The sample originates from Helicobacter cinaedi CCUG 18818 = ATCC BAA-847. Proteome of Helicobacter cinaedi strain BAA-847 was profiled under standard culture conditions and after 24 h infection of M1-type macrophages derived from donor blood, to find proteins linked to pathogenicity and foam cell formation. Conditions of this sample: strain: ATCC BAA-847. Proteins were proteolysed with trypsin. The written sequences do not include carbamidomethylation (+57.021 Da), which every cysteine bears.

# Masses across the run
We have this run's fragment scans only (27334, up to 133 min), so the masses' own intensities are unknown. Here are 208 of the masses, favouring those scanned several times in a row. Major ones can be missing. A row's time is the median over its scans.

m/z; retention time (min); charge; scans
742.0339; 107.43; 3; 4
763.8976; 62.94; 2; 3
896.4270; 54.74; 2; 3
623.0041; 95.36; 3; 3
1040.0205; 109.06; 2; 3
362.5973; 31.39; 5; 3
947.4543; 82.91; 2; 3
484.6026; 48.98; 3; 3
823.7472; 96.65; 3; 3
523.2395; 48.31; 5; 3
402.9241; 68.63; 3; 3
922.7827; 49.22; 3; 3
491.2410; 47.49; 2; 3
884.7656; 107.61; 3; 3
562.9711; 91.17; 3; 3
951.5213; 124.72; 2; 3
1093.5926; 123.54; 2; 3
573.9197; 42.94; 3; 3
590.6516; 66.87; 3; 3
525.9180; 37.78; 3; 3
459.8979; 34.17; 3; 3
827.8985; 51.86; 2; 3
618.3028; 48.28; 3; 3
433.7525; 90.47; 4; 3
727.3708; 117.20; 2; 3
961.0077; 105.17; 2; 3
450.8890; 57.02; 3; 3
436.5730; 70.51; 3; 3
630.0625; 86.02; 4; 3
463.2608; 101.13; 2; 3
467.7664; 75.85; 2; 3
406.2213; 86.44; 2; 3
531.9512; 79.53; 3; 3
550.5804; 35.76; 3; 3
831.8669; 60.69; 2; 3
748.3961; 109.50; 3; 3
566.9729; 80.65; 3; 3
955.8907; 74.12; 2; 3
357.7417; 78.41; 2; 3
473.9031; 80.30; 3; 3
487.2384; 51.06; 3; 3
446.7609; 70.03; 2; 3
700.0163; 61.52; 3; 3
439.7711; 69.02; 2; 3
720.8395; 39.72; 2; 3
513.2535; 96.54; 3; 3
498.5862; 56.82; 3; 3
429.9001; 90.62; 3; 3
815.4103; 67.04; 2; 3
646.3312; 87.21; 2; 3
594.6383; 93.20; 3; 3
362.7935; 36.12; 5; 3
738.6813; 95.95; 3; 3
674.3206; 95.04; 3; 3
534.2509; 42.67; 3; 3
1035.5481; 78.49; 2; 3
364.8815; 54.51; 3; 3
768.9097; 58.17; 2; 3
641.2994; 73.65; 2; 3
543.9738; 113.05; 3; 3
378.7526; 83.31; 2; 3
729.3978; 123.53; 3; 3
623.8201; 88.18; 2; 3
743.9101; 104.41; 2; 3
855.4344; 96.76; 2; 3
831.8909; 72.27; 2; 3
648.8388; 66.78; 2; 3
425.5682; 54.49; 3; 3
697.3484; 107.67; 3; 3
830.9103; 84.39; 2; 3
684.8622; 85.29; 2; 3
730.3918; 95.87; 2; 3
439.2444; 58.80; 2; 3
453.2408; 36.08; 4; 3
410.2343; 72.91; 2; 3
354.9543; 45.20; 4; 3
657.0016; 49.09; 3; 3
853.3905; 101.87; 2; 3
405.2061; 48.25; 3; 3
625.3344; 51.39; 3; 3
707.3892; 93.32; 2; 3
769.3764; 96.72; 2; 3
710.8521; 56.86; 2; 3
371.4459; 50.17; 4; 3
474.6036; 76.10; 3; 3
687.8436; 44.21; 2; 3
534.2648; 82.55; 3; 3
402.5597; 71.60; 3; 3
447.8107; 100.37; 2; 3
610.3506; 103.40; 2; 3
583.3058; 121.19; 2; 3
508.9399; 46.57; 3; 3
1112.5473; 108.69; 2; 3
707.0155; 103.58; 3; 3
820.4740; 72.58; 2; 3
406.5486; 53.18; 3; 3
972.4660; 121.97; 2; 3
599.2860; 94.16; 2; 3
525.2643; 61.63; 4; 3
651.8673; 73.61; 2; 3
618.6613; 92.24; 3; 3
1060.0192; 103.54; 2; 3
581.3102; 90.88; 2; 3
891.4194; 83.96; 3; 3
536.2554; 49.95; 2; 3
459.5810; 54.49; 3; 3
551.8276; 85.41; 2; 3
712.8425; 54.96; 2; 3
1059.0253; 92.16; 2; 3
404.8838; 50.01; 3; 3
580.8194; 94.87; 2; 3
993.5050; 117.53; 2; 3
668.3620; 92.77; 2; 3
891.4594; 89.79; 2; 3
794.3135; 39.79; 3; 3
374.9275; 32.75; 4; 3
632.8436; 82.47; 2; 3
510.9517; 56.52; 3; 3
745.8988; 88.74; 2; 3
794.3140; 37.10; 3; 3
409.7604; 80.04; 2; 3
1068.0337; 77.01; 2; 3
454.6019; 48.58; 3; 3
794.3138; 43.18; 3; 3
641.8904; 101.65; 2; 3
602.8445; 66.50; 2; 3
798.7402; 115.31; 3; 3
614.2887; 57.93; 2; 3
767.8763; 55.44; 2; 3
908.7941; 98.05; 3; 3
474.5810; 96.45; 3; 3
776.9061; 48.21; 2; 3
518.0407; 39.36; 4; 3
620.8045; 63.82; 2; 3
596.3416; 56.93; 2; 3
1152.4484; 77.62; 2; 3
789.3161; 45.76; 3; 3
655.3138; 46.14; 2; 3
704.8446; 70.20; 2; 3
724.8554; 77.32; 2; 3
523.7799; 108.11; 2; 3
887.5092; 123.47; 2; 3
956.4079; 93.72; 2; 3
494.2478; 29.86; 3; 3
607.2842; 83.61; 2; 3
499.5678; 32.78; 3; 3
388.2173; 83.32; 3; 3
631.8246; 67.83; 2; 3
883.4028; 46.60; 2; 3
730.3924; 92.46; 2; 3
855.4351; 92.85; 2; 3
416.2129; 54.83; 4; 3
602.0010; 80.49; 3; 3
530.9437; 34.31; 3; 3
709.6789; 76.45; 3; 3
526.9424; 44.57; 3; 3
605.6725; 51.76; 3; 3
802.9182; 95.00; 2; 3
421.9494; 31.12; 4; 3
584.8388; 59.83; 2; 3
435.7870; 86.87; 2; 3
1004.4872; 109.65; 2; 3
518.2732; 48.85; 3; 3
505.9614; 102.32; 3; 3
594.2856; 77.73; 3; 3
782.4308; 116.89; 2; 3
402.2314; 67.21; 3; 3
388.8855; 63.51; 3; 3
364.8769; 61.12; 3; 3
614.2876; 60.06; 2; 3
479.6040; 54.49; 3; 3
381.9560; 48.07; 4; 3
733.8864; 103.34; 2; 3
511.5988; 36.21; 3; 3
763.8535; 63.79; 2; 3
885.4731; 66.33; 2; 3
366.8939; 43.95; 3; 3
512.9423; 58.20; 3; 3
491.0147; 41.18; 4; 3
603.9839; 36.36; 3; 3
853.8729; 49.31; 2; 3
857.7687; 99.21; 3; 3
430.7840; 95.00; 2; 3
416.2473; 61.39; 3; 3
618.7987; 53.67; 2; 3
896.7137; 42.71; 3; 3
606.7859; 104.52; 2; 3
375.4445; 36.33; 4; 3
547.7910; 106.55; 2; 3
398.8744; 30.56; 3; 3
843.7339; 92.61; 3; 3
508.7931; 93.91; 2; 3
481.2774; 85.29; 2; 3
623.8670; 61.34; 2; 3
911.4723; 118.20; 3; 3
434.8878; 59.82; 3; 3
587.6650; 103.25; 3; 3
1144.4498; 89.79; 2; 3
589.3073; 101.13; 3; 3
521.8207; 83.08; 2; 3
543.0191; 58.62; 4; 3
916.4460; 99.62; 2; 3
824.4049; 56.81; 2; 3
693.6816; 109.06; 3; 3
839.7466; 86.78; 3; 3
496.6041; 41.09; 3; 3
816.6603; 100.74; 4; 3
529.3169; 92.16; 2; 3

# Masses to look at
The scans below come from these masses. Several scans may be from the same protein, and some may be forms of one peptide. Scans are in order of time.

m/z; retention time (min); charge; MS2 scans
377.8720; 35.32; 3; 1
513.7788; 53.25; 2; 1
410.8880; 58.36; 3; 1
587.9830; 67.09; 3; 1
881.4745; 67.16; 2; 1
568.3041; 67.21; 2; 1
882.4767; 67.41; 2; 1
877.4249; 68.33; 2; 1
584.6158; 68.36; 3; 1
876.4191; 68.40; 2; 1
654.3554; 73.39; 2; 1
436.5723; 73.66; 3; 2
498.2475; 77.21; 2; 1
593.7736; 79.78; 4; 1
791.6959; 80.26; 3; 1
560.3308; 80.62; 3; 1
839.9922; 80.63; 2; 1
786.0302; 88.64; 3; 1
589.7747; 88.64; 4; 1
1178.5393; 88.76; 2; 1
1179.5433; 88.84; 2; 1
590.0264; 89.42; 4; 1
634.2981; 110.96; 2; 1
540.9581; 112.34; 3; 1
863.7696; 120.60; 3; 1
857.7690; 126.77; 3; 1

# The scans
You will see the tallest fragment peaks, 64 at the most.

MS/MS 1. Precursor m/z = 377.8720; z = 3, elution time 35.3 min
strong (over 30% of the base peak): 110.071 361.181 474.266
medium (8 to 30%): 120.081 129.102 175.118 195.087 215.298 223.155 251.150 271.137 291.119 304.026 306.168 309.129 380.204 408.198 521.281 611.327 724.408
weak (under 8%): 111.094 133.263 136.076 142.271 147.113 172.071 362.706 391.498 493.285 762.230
Interpretation: HGNVLHIGER (99%)
What each peak is: 110.07 is immonium H, 172.07 is int GN, 175.12 is y(1), 195.09 is b(2), 223.16 is int LH-28, 251.15 is int LH, 271.14 is int GNV, 291.12 is b(3)-18, 306.17 is y(5)^2+, 309.13 is b(3), 361.18 is y(3), 362.71 is y(6)^2+, 380.20 is a(4), 408.20 is b(4), 474.27 is y(4), 493.29 is a(5), 521.28 is b(5), 611.33 is y(5), 724.41 is y(6)

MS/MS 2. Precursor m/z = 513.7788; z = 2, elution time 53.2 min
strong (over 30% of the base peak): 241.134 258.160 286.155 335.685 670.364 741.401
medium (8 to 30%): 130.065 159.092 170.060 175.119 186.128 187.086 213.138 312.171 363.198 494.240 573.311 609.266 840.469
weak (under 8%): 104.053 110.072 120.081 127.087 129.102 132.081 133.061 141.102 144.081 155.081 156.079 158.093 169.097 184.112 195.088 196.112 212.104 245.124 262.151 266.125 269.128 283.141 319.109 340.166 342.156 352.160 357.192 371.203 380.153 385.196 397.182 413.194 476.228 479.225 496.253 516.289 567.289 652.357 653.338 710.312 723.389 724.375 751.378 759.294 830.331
Interpretation: WVAPGGANVR (99%)
What each peak is: 127.09 is int PG-28, 141.10 is int AP-28, 155.08 is int PG, 158.09 is y(1)-17, 159.09 is immonium W, 169.10 is int AP, 175.12 is y(1), 212.10 is int PGG, 258.16 is a(2), 283.14 is int APGG, 286.16 is b(2), 335.69 is y(7)^2+, 357.19 is b(3), 371.20 is y(8)^2+, 397.18 is int PGGAN, 496.25 is int PGGANV, 516.29 is y(5), 573.31 is y(6), 653.34 is y(7)-17, 670.36 is y(7), 724.38 is y(8)-17, 741.40 is y(8), 840.47 is y(9)

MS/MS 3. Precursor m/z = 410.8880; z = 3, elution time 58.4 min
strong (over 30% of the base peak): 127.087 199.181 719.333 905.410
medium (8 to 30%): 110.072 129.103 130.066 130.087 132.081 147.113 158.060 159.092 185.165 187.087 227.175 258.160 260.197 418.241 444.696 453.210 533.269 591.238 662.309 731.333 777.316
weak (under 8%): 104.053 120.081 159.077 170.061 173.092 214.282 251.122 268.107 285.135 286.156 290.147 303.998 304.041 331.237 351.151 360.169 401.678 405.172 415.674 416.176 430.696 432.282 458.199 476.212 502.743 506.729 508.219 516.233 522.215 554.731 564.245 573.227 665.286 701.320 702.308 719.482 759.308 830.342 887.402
Interpretation: LIVWGEDRDK (99%)
What each peak is: 129.10 is y(1)-18, 130.09 is y(1)-17, 147.11 is y(1), 159.09 is immonium W, 199.18 is a(2), 227.18 is b(2), 258.16 is int VW-28, 286.16 is int VW, 360.17 is y(6)^2+, 418.24 is y(3), 444.70 is y(7)-17^2+, 453.21 is y(7)^2+, 458.20 is int GEDR, 502.74 is y(8)^2+, 533.27 is y(4), 662.31 is y(5), 701.32 is y(6)-18, 702.31 is y(6)-17, 719.33 is y(6), 887.40 is y(7)-18, 905.41 is y(7)

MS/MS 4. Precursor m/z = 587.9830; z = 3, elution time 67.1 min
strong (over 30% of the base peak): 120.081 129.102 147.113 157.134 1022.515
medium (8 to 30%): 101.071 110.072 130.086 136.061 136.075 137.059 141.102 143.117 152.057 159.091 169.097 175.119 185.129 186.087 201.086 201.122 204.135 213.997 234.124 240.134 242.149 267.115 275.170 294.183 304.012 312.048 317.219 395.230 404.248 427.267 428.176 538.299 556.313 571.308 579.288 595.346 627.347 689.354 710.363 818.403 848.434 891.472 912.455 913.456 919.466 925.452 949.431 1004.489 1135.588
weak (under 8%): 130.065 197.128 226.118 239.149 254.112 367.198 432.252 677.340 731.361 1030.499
Interpretation: IAEGQKLPSQDSITFK (99%)
What each peak is: 101.07 is immonium Q, 120.08 is immonium F, 129.10 is y(1)-18, 130.09 is y(1)-17, 147.11 is y(1), 157.13 is a(2), 185.13 is b(2), 294.18 is y(2), 395.23 is y(3), 427.27 is int GQKL, 428.18 is int PSQD, 595.35 is y(5), 627.35 is b(6), 710.36 is y(6), 925.45 is y(8), 1004.49 is y(9)-18, 1022.52 is y(9), 1135.59 is y(10)

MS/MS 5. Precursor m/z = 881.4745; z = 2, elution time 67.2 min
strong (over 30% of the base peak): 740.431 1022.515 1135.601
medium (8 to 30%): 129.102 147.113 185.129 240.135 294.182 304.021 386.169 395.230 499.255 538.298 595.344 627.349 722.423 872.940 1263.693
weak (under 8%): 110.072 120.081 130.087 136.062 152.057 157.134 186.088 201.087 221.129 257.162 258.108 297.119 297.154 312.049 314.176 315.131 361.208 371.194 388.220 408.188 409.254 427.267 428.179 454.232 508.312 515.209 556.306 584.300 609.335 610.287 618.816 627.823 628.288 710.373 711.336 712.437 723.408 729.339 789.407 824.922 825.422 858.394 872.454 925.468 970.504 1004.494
The same neutral mass as scan 4, at another charge and at about the same time. Shared peaks include that scan's y(1), y(2), y(3), y(5), y(6), y(8), y(9) and y(10).
Interpretation: IAEGQKLPSQDSITFK (99%)
What each peak is: 120.08 is immonium F, 129.10 is y(1)-18, 130.09 is y(1)-17, 147.11 is y(1), 157.13 is a(2), 185.13 is b(2), 186.09 is int GQ, 201.09 is int AE, 257.16 is int QK, 258.11 is int AEG, 294.18 is y(2), 297.12 is int EGQ-18, 314.18 is b(3), 315.13 is int EGQ, 371.19 is b(4), 386.17 is int AEGQ, 395.23 is y(3), 427.27 is int GQKL, 428.18 is int PSQD, 454.23 is y(8)-18^2+, 499.26 is b(5), 508.31 is y(4), 515.21 is int PSQDS, 584.30 is b(11)^2+, 595.34 is y(5), 609.34 is b(6)-18, 618.82 is b(12)-18^2+, 627.35 is b(6), 627.82 is b(12)^2+, 710.37 is y(6), 712.44 is a(7), 722.42 is b(7)-18, 723.41 is b(7)-17, 740.43 is b(7), 789.41 is y(14)^2+, 824.92 is y(15)^2+, 825.42 is y(15)^2+ M+1, 872.45 is parent-18^2+, 925.47 is y(8), 1004.49 is y(9)-18, 1022.52 is y(9), 1135.60 is y(10), 1263.69 is y(11)

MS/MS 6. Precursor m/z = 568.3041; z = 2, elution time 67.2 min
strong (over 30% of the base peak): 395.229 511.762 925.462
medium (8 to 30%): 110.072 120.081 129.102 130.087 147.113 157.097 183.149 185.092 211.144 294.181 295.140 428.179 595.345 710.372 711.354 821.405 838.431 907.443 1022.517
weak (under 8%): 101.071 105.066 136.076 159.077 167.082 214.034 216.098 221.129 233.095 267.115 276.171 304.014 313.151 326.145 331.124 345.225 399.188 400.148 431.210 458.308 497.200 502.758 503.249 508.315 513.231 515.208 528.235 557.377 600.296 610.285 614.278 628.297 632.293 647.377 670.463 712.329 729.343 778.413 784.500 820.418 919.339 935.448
Against scan 4, the neutral mass is about 626.33 Da lighter. The peaks in common include scan 4's y(1), y(2), y(3), y(5), y(6), y(8) and y(9).
Interpretation: LPSQDSITFK (99%)
What each peak is: 101.07 is immonium Q, 120.08 is immonium F, 129.10 is y(1)-18, 130.09 is y(1)-17, 147.11 is y(1), 157.10 is int PS-28, 167.08 is int PS-18, 183.15 is a(2), 185.09 is int PS, 211.14 is b(2), 216.10 is int SQ, 276.17 is y(2)-18, 294.18 is y(2), 295.14 is int PSQ-18, 313.15 is int PSQ, 331.12 is int SQD, 395.23 is y(3), 428.18 is int PSQD, 502.76 is y(9)-18^2+, 503.25 is y(9)-17^2+, 508.32 is y(4), 511.76 is y(9)^2+, 515.21 is int PSQDS, 595.35 is y(5), 600.30 is a(6), 610.29 is b(6)-18, 628.30 is b(6), 710.37 is y(6), 820.42 is y(7)-18, 821.41 is y(7)-17, 838.43 is y(7), 925.46 is y(8), 1022.52 is y(9)
Likely co-fragmented peptide: SCYHQENVATASHNIVILGR (4+), giving 345.23 is y(3), 458.31 is y(4), 557.38 is y(5), 670.46 is y(6), 784.50 is y(7), 919.34 is b(7)

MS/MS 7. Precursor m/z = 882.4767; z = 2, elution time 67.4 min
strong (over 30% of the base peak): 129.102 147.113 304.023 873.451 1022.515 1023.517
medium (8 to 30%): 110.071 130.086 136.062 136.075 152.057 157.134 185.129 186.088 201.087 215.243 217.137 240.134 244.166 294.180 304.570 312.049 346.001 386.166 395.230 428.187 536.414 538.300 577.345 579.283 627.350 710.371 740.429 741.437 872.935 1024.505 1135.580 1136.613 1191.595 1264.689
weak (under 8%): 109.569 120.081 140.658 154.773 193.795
Interpretation: IAEGQKLPSQDSITFK via the M+2 peak (90%)
What each peak is: 120.08 is immonium F, 129.10 is y(1)-18, 130.09 is y(1)-17, 147.11 is y(1), 157.13 is a(2), 185.13 is b(2), 294.18 is y(2), 386.17 is int AEGQ, 395.23 is y(3), 577.35 is y(5)-18, 627.35 is b(6), 710.37 is y(6), 740.43 is b(7), 741.44 is b(7) M+1, 1022.52 is y(9), 1023.52 is y(9) M+1, 1135.58 is y(10)

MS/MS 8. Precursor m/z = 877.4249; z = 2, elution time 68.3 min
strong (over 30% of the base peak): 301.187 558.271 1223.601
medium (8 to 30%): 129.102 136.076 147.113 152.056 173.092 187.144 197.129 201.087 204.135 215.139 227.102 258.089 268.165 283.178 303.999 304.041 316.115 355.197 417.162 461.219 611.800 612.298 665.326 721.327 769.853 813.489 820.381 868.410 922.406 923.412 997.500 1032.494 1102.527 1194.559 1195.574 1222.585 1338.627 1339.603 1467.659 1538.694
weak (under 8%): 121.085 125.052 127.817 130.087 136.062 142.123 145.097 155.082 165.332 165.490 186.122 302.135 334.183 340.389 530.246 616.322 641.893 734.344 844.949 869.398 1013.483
Interpretation: ITAEDPEKFYPCPGK via the M+2 peak (99%)
What each peak is: 129.10 is y(1)-18, 130.09 is y(1)-17, 136.08 is immonium Y, 145.10 is int TA-28, 147.11 is y(1), 155.08 is int PG, 173.09 is int TA, 186.12 is y(2)-18, 187.14 is a(2), 197.13 is b(2)-18, 201.09 is int AE, 204.14 is y(2), 215.14 is b(2), 227.10 is int PE, 258.09 is int PC, 268.17 is b(3)-18, 283.18 is y(3)-18, 301.19 is y(3), 302.14 is int TAE, 316.12 is int AED, 355.20 is int PEK, 417.16 is int TAED, 461.22 is y(4), 530.25 is b(5), 558.27 is y(5), 611.80 is y(10)^2+, 612.30 is y(10)^2+ M+1, 665.33 is int PEKFY, 721.33 is y(6), 868.41 is y(7), 1013.48 is b(9)-18, 1194.56 is b(10), 1222.59 is y(10)

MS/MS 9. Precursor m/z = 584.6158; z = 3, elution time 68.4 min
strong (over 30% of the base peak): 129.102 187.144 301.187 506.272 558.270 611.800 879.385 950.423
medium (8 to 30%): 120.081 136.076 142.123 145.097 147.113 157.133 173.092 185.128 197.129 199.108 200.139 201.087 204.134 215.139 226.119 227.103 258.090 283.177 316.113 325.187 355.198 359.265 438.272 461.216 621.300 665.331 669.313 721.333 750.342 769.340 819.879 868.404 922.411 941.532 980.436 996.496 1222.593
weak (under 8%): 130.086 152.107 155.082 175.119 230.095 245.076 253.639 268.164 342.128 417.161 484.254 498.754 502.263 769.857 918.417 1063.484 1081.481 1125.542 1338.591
Interpretation: ITAEDPEKFYPCPGK (99%)
What each peak is: 120.08 is immonium F, 129.10 is y(1)-18, 130.09 is y(1)-17, 136.08 is immonium Y, 145.10 is int TA-28, 147.11 is y(1), 155.08 is int PG, 173.09 is int TA, 187.14 is a(2), 197.13 is b(2)-18, 199.11 is int PE-28, 201.09 is int AE, 204.13 is y(2), 215.14 is b(2), 227.10 is int PE, 230.10 is int PC-28, 245.08 is int ED, 258.09 is int PC, 268.16 is b(3)-18, 283.18 is y(3)-18, 301.19 is y(3), 316.11 is int AED, 342.13 is int EDP, 355.20 is int PEK, 417.16 is int TAED, 461.22 is y(4), 498.75 is y(8)^2+, 502.26 is int PEKF, 558.27 is y(5), 611.80 is y(10)^2+, 665.33 is int PEKFY, 669.31 is y(11)^2+, 721.33 is y(6), 819.88 is y(14)^2+, 868.40 is y(7), 996.50 is y(8), 1125.54 is y(9), 1222.59 is y(10)

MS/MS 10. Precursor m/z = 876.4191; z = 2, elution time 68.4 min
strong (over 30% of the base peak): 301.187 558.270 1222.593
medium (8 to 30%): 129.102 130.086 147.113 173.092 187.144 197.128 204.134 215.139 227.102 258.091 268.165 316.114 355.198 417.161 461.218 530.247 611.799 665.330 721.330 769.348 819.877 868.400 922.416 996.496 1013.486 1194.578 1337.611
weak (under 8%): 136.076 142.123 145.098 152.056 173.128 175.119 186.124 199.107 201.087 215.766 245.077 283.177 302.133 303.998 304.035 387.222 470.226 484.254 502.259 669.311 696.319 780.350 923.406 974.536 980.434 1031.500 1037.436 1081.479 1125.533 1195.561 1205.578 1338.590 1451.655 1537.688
The same neutral mass as scan 9, at another charge and at about the same time. Shared peaks include that scan's y(6), y(7), y(8), y(9), y(10), y(10)^2+, y(11)^2+ and y(14)^2+.
Interpretation: ITAEDPEKFYPCPGK (99%)
What each peak is: 129.10 is y(1)-18, 130.09 is y(1)-17, 136.08 is immonium Y, 145.10 is int TA-28, 147.11 is y(1), 173.09 is int TA, 186.12 is y(2)-18, 187.14 is a(2), 197.13 is b(2)-18, 199.11 is int PE-28, 201.09 is int AE, 204.13 is y(2), 215.14 is b(2), 227.10 is int PE, 245.08 is int ED, 258.09 is int PC, 268.17 is b(3)-18, 283.18 is y(3)-18, 301.19 is y(3), 302.13 is int TAE, 316.11 is int AED, 355.20 is int PEK, 417.16 is int TAED, 461.22 is y(4), 470.23 is int DPEK, 530.25 is b(5), 558.27 is y(5), 611.80 is y(10)^2+, 665.33 is int PEKFY, 669.31 is y(11)^2+, 721.33 is y(6), 769.35 is y(13)^2+, 819.88 is y(14)^2+, 868.40 is y(7), 996.50 is y(8), 1013.49 is b(9)-18, 1031.50 is b(9), 1125.53 is y(9), 1194.58 is b(10), 1205.58 is y(10)-17, 1222.59 is y(10), 1337.61 is y(11), 1451.66 is b(12), 1537.69 is y(13)

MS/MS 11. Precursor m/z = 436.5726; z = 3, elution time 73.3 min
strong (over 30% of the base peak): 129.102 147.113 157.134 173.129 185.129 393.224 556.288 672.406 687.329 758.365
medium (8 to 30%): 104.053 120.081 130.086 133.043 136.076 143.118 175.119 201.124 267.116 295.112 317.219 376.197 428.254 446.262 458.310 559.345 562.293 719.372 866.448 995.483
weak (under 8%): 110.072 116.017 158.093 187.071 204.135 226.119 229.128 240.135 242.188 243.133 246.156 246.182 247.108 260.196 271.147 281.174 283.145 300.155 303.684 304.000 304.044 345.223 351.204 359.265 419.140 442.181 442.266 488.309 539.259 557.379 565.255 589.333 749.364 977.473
Interpretation: ALKEFCIEGIK (99%)
What each peak is: 120.08 is immonium F, 129.10 is y(1)-18, 130.09 is y(1)-17, 133.04 is immonium C(cam), 147.11 is y(1), 157.13 is a(2), 185.13 is b(2), 242.19 is y(2)-18, 260.20 is y(2), 300.16 is int IEG, 317.22 is y(3), 428.25 is y(4)-18, 442.27 is b(4), 446.26 is y(4), 559.35 is y(5), 562.29 is y(9)^2+, 589.33 is b(5), 719.37 is y(6), 749.36 is b(6), 866.45 is y(7), 977.47 is y(8)-18, 995.48 is y(8)

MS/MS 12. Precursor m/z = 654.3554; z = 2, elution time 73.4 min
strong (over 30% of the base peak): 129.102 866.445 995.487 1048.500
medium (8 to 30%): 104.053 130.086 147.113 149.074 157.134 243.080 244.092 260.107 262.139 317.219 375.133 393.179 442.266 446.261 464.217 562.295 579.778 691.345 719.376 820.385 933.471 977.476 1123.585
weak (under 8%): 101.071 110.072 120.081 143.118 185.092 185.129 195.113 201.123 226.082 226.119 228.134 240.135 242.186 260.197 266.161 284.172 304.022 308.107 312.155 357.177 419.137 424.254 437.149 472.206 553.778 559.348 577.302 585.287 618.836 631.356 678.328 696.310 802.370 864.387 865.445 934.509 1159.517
Same neutral mass as scan 11, in a different charge state and at about the same time. Shared peaks include scan 11's y(2), y(3), y(4), y(5), y(6), y(7), y(8) and y(9)^2+.
Interpretation: ALKEFCIEGIK (99%)
What each peak is: 120.08 is immonium F, 129.10 is y(1)-18, 130.09 is y(1)-17, 147.11 is y(1), 157.13 is a(2), 185.13 is b(2), 242.19 is y(2)-18, 260.20 is y(2), 308.11 is int FC, 317.22 is y(3), 419.14 is int EFC-18, 424.25 is b(4)-18, 437.15 is int EFC, 442.27 is b(4), 446.26 is y(4), 553.78 is y(9)-17^2+, 559.35 is y(5), 562.30 is y(9)^2+, 618.84 is y(10)^2+, 719.38 is y(6), 866.45 is y(7), 977.48 is y(8)-18, 995.49 is y(8), 1123.59 is y(9)
Likely co-fragmented peptide: MQDIENIAMDK (2+), giving 260.11 is b(2), 262.14 is y(2), 375.13 is b(3), 393.18 is y(3), 464.22 is y(4), 577.30 is y(5), 691.35 is y(6), 820.39 is y(7), 933.47 is y(8), 1048.50 is y(9)

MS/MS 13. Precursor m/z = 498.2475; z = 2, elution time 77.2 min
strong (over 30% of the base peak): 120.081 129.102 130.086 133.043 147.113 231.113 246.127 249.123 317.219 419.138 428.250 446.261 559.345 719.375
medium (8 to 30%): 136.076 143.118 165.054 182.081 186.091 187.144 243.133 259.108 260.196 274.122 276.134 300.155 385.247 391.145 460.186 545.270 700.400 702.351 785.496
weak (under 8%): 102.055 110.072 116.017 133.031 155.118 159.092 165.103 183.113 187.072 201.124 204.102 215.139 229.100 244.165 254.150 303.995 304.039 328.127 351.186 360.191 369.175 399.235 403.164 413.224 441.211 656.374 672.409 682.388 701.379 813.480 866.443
Against scan 11, the neutral mass is about 312.22 Da lighter. Shared peaks include that scan's y(1), y(2), y(3), y(4), y(5), y(6) and y(7).
Interpretation: EFCIEGIK (99%)
What each peak is: 102.06 is a(1), 120.08 is immonium F, 129.10 is y(1)-18, 130.09 is y(1)-17, 133.04 is immonium C(cam), 147.11 is y(1), 187.07 is int EG, 215.14 is int IE-28, 243.13 is int IE, 246.13 is int CI-28, 249.12 is a(2), 259.11 is b(2)-18, 260.20 is y(2), 274.12 is int CI, 300.16 is int IEG, 317.22 is y(3), 351.19 is y(6)-18^2+, 360.19 is y(6)^2+, 403.16 is int CIE, 419.14 is b(3)-18, 428.25 is y(4)-18, 446.26 is y(4), 460.19 is int CIEG, 559.35 is y(5), 702.35 is y(6)-17, 719.38 is y(6), 866.44 is y(7)

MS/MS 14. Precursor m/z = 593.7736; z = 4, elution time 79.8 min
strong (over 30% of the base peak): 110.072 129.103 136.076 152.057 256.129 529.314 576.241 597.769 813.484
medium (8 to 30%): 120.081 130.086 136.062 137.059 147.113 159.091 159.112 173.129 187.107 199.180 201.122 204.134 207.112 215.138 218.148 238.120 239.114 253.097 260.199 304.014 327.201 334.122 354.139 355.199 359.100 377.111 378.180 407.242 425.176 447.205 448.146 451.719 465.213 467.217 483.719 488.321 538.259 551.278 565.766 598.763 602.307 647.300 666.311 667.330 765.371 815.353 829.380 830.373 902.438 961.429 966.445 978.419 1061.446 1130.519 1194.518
Interpretation: LDTHAYGGYTVPMHYDSM(ox)IGK (99%)
What each peak is: 110.07 is immonium H, 129.10 is y(1)-18, 130.09 is y(1)-17, 136.08 is immonium Y, 147.11 is y(1), 159.11 is y(3)^2+, 187.11 is y(2)-17, 201.12 is a(2), 204.13 is y(2), 354.14 is int DTH, 425.18 is int DTHA, 451.72 is y(8)-64^2+, 467.22 is b(4), 483.72 is y(8)^2+, 538.26 is b(5), 551.28 is y(5), 565.77 is y(10)-64^2+, 597.77 is y(10)^2+, 647.30 is y(11)^2+, 666.31 is y(6), 765.37 is y(7)-64, 815.35 is b(8), 829.38 is y(7), 902.44 is y(8)-64, 966.45 is y(8), 978.42 is b(9), 1130.52 is y(10)-64, 1194.52 is y(10)

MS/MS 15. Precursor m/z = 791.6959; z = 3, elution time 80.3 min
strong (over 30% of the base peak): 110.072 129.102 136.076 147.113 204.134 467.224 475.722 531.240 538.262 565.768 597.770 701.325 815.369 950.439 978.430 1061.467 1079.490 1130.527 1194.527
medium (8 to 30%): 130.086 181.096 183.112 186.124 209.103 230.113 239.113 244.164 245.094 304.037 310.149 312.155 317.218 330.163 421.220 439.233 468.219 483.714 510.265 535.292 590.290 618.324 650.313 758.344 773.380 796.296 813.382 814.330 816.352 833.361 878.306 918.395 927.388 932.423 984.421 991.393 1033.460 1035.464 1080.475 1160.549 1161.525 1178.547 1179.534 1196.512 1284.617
Interpretation: LDTHAYGGYTVPM(ox)HYDSMIGK via the M+1 peak (99%)
What each peak is: 110.07 is immonium H, 129.10 is y(1)-18, 130.09 is y(1)-17, 136.08 is immonium Y, 147.11 is y(1), 186.12 is y(2)-18, 204.13 is y(2), 209.10 is int HA, 239.11 is int TH, 245.09 is int PM(ox), 310.15 is int THA, 312.16 is b(3)-18, 317.22 is y(3), 330.16 is b(3), 439.23 is a(4), 467.22 is b(4), 475.72 is y(8)^2+, 510.27 is a(5), 531.24 is b(10)-18^2+, 535.29 is y(5), 538.26 is b(5), 565.77 is y(10)-64^2+, 597.77 is y(10)^2+, 650.31 is y(6), 701.33 is b(6), 758.34 is b(7), 813.38 is y(7), 815.37 is b(8), 932.42 is y(8)-18, 950.44 is y(8), 978.43 is b(9), 1061.47 is b(10)-18, 1130.53 is y(10)-64, 1178.55 is b(11), 1194.53 is y(10)

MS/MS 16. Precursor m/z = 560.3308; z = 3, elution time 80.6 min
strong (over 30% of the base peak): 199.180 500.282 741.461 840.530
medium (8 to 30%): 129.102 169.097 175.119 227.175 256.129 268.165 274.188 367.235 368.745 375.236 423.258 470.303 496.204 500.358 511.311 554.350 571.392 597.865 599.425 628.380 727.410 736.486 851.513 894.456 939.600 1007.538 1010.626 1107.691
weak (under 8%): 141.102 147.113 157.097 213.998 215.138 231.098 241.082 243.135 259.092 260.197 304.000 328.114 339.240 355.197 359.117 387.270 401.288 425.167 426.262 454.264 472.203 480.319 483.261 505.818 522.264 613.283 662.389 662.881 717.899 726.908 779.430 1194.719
Interpretation: LIEESPAVVLKPEVR (99%)
What each peak is: 141.10 is int PA-28, 169.10 is int PA, 175.12 is y(1), 199.18 is a(2), 215.14 is int IE-28, 227.18 is b(2), 231.10 is int EE-28, 241.08 is int EE-18, 243.14 is int IE, 256.13 is int SPA, 259.09 is int EE, 268.17 is int PAV, 274.19 is y(2), 339.24 is int LKP, 355.20 is int KPE, 367.24 is int PAVV, 454.26 is int KPEV, 470.30 is y(8)^2+, 480.32 is int PAVVL, 483.26 is y(4)-17, 500.28 is y(4), 505.82 is y(9)^2+, 554.35 is y(10)^2+, 597.87 is y(11)^2+, 628.38 is y(5), 662.39 is y(12)^2+, 717.90 is y(13)-18^2+, 726.91 is y(13)^2+, 727.41 is y(13)^2+ M+1, 741.46 is y(6), 840.53 is y(7), 939.60 is y(8), 1010.63 is y(9), 1107.69 is y(10), 1194.72 is y(11)
Likely co-fragmented peptide: VGLDHVLLVR (2+), giving 157.10 is b(2), 387.27 is y(3), 500.36 is y(4), 522.26 is b(5), 599.43 is y(5), 736.49 is y(6), 851.51 is y(7)

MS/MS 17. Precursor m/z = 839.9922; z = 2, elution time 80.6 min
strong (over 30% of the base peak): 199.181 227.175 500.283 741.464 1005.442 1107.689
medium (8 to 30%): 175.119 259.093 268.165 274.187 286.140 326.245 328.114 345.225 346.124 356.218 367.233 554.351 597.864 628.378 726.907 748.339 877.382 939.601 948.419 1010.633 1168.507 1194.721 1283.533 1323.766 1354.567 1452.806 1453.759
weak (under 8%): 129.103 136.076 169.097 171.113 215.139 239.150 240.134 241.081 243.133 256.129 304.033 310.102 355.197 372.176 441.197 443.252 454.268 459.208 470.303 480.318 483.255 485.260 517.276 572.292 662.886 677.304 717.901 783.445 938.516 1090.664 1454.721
Same neutral mass as scan 16, at another charge and at about the same time. The peaks in common include scan 16's y(8), y(8)^2+, y(9), y(10), y(10)^2+, y(11), y(11)^2+ and y(13)^2+.
Interpretation: LIEESPAVVLKPEVR (99%)
What each peak is: 169.10 is int PA, 171.11 is int AV, 175.12 is y(1), 199.18 is a(2), 215.14 is int IE-28, 227.18 is b(2), 241.08 is int EE-18, 243.13 is int IE, 256.13 is int SPA, 259.09 is int EE, 268.17 is int PAV, 274.19 is y(2), 328.11 is int EES-18, 346.12 is int EES, 355.20 is int KPE, 356.22 is b(3), 367.23 is int PAVV, 372.18 is int IEE, 454.27 is int KPEV, 459.21 is int IEES, 470.30 is y(8)^2+, 480.32 is int PAVVL, 483.26 is y(4)-17, 485.26 is b(4), 500.28 is y(4), 554.35 is y(10)^2+, 572.29 is b(5), 597.86 is y(11)^2+, 628.38 is y(5), 717.90 is y(13)-18^2+, 726.91 is y(13)^2+, 741.46 is y(6), 783.45 is y(14)^2+, 938.52 is b(9), 939.60 is y(8), 1010.63 is y(9), 1090.66 is y(10)-17, 1107.69 is y(10), 1194.72 is y(11), 1323.77 is y(12), 1452.81 is y(13)
Likely co-fragmented peptide: LIVADYGAEACGDAVR (2+), giving 326.25 is b(3), 345.23 is y(3), 517.28 is y(5), 677.30 is y(6), 748.34 is y(7), 877.38 is y(8), 948.42 is y(9), 1005.44 is y(10), 1168.51 is y(11), 1283.53 is y(12), 1354.57 is y(13)

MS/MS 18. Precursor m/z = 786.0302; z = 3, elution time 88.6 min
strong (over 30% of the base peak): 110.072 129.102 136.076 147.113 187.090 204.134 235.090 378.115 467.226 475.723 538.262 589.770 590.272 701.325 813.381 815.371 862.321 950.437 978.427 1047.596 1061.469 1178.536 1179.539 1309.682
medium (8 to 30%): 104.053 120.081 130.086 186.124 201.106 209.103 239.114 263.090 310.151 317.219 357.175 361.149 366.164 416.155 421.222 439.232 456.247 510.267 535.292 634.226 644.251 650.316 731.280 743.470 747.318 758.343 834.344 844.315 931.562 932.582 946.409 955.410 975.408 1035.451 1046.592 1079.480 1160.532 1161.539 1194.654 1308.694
Compared with scan 14, the neutral mass is about 16.00 Da lighter. Recurring here: that scan's b(4), b(5), b(8), b(9), y(1) and y(2). Shifted by that mass, divided by the ion's charge: that scan's y(5) to 535.29, y(6) to 650.32, y(7) to 813.38, y(8) to 950.44, y(8)^2+ to 475.72.
Interpretation: LDTHAYGGYTVPMHYDSMIGK (99%)
What each peak is: 104.05 is immonium M, 110.07 is immonium H, 129.10 is y(1)-18, 130.09 is y(1)-17, 136.08 is immonium Y, 147.11 is y(1), 186.12 is y(2)-18, 204.13 is y(2), 209.10 is int HA, 239.11 is int TH, 310.15 is int THA, 317.22 is y(3), 416.16 is int HYD, 439.23 is a(4), 467.23 is b(4), 475.72 is y(8)^2+, 510.27 is a(5), 535.29 is y(5), 538.26 is b(5), 589.77 is b(11)^2+, 590.27 is b(11)^2+ M+1, 644.25 is int PMHYD, 650.32 is y(6), 701.33 is b(6), 731.28 is int PMHYDS, 758.34 is b(7), 813.38 is y(7), 815.37 is b(8), 950.44 is y(8), 978.43 is b(9), 1061.47 is b(10)-18, 1079.48 is b(10), 1160.53 is b(11)-18, 1161.54 is b(11)-18 M+1, 1178.54 is b(11), 1179.54 is b(11) M+1

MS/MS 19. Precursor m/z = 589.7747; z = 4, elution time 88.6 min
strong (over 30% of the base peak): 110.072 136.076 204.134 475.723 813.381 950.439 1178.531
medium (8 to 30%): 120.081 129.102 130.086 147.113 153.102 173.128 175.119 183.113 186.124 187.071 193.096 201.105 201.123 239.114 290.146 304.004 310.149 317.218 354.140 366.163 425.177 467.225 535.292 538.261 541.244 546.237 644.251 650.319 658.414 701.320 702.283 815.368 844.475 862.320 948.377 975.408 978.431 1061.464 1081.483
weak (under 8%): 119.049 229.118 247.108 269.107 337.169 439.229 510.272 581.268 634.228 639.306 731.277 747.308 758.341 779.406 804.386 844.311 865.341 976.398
Same neutral mass as scan 18, in a different charge state and at about the same time. Recurring here: that scan's y(1), y(2), y(3), y(5), y(6), y(7), y(8) and y(8)^2+.
Interpretation: LDTHAYGGYTVPMHYDSMIGK (99%)
What each peak is: 110.07 is immonium H, 129.10 is y(1)-18, 130.09 is y(1)-17, 136.08 is immonium Y, 147.11 is y(1), 186.12 is y(2)-18, 201.12 is a(2), 204.13 is y(2), 229.12 is b(2), 239.11 is int TH, 269.11 is int MH, 310.15 is int THA, 317.22 is y(3), 354.14 is int DTH, 425.18 is int DTHA, 439.23 is a(4), 467.23 is b(4), 475.72 is y(8)^2+, 535.29 is y(5), 538.26 is b(5), 541.24 is y(9)^2+, 639.31 is y(11)^2+, 644.25 is int PMHYD, 650.32 is y(6), 701.32 is b(6), 731.28 is int PMHYDS, 758.34 is b(7), 813.38 is y(7), 815.37 is b(8), 950.44 is y(8), 978.43 is b(9), 1061.46 is b(10)-18, 1081.48 is y(9)

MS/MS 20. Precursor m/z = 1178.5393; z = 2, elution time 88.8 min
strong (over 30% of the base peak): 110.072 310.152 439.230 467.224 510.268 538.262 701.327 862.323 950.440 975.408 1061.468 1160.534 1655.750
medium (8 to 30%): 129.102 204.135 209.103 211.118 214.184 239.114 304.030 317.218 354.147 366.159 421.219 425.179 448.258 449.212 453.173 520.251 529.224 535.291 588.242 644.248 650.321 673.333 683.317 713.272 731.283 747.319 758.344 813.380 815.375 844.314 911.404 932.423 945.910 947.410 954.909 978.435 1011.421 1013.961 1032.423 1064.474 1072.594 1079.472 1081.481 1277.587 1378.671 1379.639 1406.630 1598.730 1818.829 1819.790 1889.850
The same neutral mass as scan 18, at another charge and at about the same time. The peaks in common include that scan's b(9), b(10), y(2), y(3), y(5), y(6), y(7) and y(8).
Interpretation: LDTHAYGGYTVPMHYDSMIGK (95%); alternatively LDTHAYGGYTPVMHYDSMIGK (5%)
What each peak is, assuming the first: 110.07 is immonium H, 129.10 is y(1)-18, 204.14 is y(2), 209.10 is int HA, 211.12 is int TH-28, 239.11 is int TH, 310.15 is int THA, 317.22 is y(3), 366.16 is int PMH, 425.18 is int DTHA, 439.23 is a(4), 448.26 is y(4), 449.21 is b(4)-18, 467.22 is b(4), 510.27 is a(5), 520.25 is b(5)-18, 529.22 is int PMHY, 535.29 is y(5), 538.26 is b(5), 644.25 is int PMHYD, 650.32 is y(6), 673.33 is a(6), 683.32 is b(6)-18, 701.33 is b(6), 731.28 is int PMHYDS, 758.34 is b(7), 813.38 is y(7), 815.38 is b(8), 911.40 is b(16)^2+, 932.42 is y(8)-18, 945.91 is b(17)-18^2+, 950.44 is y(8), 954.91 is b(17)^2+, 978.44 is b(9), 1011.42 is b(18)-18^2+, 1013.96 is y(18)^2+, 1061.47 is b(10)-18, 1064.47 is y(19)^2+, 1079.47 is b(10), 1081.48 is y(9), 1160.53 is b(11)-18, 1277.59 is y(11), 1378.67 is y(12), 1406.63 is b(13), 1598.73 is y(14), 1655.75 is y(15), 1818.83 is y(16), 1889.85 is y(17)

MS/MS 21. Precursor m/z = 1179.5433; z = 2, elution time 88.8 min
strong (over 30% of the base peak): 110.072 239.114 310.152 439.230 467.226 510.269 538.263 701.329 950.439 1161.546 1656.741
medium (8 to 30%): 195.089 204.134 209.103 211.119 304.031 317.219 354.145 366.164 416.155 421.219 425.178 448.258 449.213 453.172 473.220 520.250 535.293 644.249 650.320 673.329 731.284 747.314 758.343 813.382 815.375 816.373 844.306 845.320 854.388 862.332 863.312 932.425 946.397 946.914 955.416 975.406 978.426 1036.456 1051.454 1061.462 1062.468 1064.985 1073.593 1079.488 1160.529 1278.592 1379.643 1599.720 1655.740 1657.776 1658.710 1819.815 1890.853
Interpretation: LDTHAYGGYTVPMHYDSMIGK via the M+2 peak (99%)
What each peak is: 110.07 is immonium H, 204.13 is y(2), 209.10 is int HA, 211.12 is int TH-28, 239.11 is int TH, 310.15 is int THA, 317.22 is y(3), 416.16 is int HYD, 425.18 is int DTHA, 439.23 is a(4), 448.26 is y(4), 449.21 is b(4)-18, 467.23 is b(4), 510.27 is a(5), 520.25 is b(5)-18, 535.29 is y(5), 538.26 is b(5), 644.25 is int PMHYD, 650.32 is y(6), 673.33 is a(6), 701.33 is b(6), 731.28 is int PMHYDS, 758.34 is b(7), 813.38 is y(7), 815.38 is b(8), 816.37 is b(8) M+1, 932.43 is y(8)-18, 950.44 is y(8), 978.43 is b(9), 1061.46 is b(10)-18, 1062.47 is b(10)-18 M+1, 1079.49 is b(10), 1160.53 is b(11)-18, 1655.74 is y(15), 1656.74 is y(15) M+1

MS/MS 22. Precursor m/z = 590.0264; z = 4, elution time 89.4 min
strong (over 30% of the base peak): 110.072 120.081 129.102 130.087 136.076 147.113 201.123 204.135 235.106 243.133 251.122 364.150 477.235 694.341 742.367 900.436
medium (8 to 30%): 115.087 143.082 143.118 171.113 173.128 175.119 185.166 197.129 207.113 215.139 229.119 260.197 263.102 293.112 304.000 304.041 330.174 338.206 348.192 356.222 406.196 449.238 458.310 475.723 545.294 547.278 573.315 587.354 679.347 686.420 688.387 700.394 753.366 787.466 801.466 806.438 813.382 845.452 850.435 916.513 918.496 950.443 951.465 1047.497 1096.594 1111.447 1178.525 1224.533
Interpretation: LDTHAYGGYTVPMHYDSMIGK via the M+1 peak (90%)
What each peak is: 110.07 is immonium H, 129.10 is y(1)-18, 130.09 is y(1)-17, 136.08 is immonium Y, 147.11 is y(1), 201.12 is a(2), 204.14 is y(2), 229.12 is b(2), 475.72 is y(8)^2+, 813.38 is y(7), 950.44 is y(8)

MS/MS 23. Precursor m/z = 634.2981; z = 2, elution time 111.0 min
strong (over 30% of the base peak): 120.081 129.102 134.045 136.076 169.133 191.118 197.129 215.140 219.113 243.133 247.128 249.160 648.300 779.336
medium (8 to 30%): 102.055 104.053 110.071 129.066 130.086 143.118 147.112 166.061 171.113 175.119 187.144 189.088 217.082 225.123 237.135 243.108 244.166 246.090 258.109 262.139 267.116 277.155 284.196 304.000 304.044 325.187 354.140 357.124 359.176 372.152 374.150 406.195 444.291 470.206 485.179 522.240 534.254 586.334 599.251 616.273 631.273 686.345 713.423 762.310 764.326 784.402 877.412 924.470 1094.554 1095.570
Interpretation: YLEQNMLEID (99%)
What each peak is: 102.06 is immonium E, 104.05 is immonium M, 134.05 is y(1), 136.08 is immonium Y, 247.13 is y(2), 249.16 is a(2), 277.16 is b(2), 354.14 is int EQN-18, 359.18 is int NML, 372.15 is int EQN, 374.15 is int QNM, 406.20 is b(3), 534.25 is b(4), 631.27 is b(5)-17, 648.30 is b(5), 762.31 is b(6)-17, 779.34 is b(6)

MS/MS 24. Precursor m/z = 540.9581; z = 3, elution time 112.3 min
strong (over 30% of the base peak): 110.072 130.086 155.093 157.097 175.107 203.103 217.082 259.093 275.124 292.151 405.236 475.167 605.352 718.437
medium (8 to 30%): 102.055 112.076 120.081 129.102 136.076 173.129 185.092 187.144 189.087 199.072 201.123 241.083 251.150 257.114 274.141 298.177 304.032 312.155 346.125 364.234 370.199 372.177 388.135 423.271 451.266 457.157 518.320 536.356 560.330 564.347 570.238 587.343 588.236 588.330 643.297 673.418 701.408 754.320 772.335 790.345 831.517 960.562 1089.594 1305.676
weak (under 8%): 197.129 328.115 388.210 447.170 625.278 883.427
Interpretation: TTIPFHIKM(ox)M(ox)KNK (45%); alternatively another sequence or form (55%)
What each peak is: 110.07 is immonium H, 120.08 is immonium F, 129.10 is y(1)-18, 130.09 is y(1)-17, 175.11 is a(2), 185.09 is b(2)-18, 203.10 is b(2), 298.18 is b(3)-18, 1305.68 is y(10)

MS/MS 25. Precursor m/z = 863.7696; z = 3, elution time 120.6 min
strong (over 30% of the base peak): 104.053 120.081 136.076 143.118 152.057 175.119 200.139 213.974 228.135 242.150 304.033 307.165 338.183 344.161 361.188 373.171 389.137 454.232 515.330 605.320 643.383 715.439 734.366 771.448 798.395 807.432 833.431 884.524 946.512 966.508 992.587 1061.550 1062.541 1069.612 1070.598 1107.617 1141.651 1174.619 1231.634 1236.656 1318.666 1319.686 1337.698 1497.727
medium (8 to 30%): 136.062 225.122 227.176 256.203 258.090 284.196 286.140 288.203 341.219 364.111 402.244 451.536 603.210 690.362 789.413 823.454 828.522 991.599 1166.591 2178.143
Interpretation: LQVEHTVSEM(ox)VSGLDLVEWMIR via the M+2 peak (99%)
What each peak is: 104.05 is immonium M, 175.12 is y(1), 225.12 is b(2)-17, 242.15 is b(2), 286.14 is int GLD, 288.20 is y(2), 338.18 is int HTV, 341.22 is b(3), 373.17 is int SGLD, 605.32 is y(4), 690.36 is b(6)-18, 734.37 is y(5), 789.41 is b(7)-18, 807.43 is b(7), 833.43 is y(6), 946.51 is y(7), 1061.55 is y(8), 1174.62 is y(9), 1231.63 is y(10), 1318.67 is y(11)

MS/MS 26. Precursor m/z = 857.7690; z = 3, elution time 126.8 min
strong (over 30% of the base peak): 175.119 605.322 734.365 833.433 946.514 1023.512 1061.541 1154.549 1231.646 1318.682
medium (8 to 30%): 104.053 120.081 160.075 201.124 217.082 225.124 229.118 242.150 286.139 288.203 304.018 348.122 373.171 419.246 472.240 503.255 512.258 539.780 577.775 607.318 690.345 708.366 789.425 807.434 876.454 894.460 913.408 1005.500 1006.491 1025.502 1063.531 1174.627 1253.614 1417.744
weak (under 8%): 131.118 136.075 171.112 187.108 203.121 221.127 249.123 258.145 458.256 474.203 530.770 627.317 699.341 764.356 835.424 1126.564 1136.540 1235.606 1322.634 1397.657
Interpretation: LQVEHTVSEMVSGLDLVEWMIR (99%)
What each peak is: 104.05 is immonium M, 171.11 is int GL, 175.12 is y(1), 187.11 is int VS, 201.12 is int TV, 217.08 is int SE, 225.12 is b(2)-17, 229.12 is int VE, 242.15 is b(2), 258.15 is int SGL, 286.14 is int GLD, 288.20 is y(2), 348.12 is int SEM, 373.17 is int SGLD, 419.25 is y(3), 503.26 is b(9)-18^2+, 512.26 is b(9)^2+, 577.78 is b(10)^2+, 605.32 is y(4), 607.32 is b(5), 627.32 is b(11)^2+, 699.34 is b(13)^2+, 708.37 is b(6), 734.37 is y(5), 789.43 is b(7)-18, 807.43 is b(7), 833.43 is y(6), 876.45 is b(8)-18, 894.46 is b(8), 946.51 is y(7), 1005.50 is b(9)-18, 1006.49 is b(9)-17, 1023.51 is b(9), 1061.54 is y(8), 1136.54 is b(10)-18, 1154.55 is b(10), 1174.63 is y(9), 1231.65 is y(10), 1235.61 is b(11)-18, 1253.61 is b(11), 1318.68 is y(11), 1322.63 is b(12)-18, 1397.66 is b(13), 1417.74 is y(12)

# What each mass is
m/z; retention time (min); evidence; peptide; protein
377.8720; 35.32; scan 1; HGNVLHIGER; accC
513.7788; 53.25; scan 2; WVAPGGANVR; accC
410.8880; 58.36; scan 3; LIVWGEDRDK; accC
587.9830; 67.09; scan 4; IAEGQKLPSQDSITFK; accC
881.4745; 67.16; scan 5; IAEGQKLPSQDSITFK; accC
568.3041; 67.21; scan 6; LPSQDSITFK; accC
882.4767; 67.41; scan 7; IAEGQKLPSQDSITFK via the M+2 peak; accC
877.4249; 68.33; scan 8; ITAEDPEKFYPCPGK via the M+2 peak; accC
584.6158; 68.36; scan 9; ITAEDPEKFYPCPGK; accC
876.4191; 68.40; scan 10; ITAEDPEKFYPCPGK; accC
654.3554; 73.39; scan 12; ALKEFCIEGIK; accC
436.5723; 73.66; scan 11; ALKEFCIEGIK; accC
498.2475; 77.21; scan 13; EFCIEGIK; accC
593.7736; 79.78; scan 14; LDTHAYGGYTVPMHYDSM(ox)IGK; accC
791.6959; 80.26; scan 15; LDTHAYGGYTVPM(ox)HYDSMIGK via the M+1 peak; accC
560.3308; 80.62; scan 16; LIEESPAVVLKPEVR; accC
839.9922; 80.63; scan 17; LIEESPAVVLKPEVR; accC
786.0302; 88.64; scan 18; LDTHAYGGYTVPMHYDSMIGK; accC
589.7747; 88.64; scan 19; LDTHAYGGYTVPMHYDSMIGK; accC
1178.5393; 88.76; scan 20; LDTHAYGGYTVPMHYDSMIGK; accC
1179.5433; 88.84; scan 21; LDTHAYGGYTVPMHYDSMIGK via the M+2 peak; accC
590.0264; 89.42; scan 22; LDTHAYGGYTVPMHYDSMIGK via the M+1 peak; accC
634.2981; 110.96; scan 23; YLEQNMLEID; accC
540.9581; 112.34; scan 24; TTIPFHIKM(ox)M(ox)KNK (only a guess); accC, if the peptide is right
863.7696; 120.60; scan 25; LQVEHTVSEM(ox)VSGLDLVEWMIR via the M+2 peak; accC
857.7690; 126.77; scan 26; LQVEHTVSEMVSGLDLVEWMIR; accC

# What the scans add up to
- Scans 1, 2, 3, 4, 5, 6, 7, 8, 9, 10, 11, 12, 13, 14, 15, 16, 17, 18, 19, 20, 21, 22, 23, 25 and 26: 12 peptides of Biotin carboxylase (accC, A0AAI8QHF9). These scans cover residues 224-233, 244-258, 300-337, 345-359, 363-403, 411-421 and 445-454 of its 454 residues. Scan 24 may belong here too.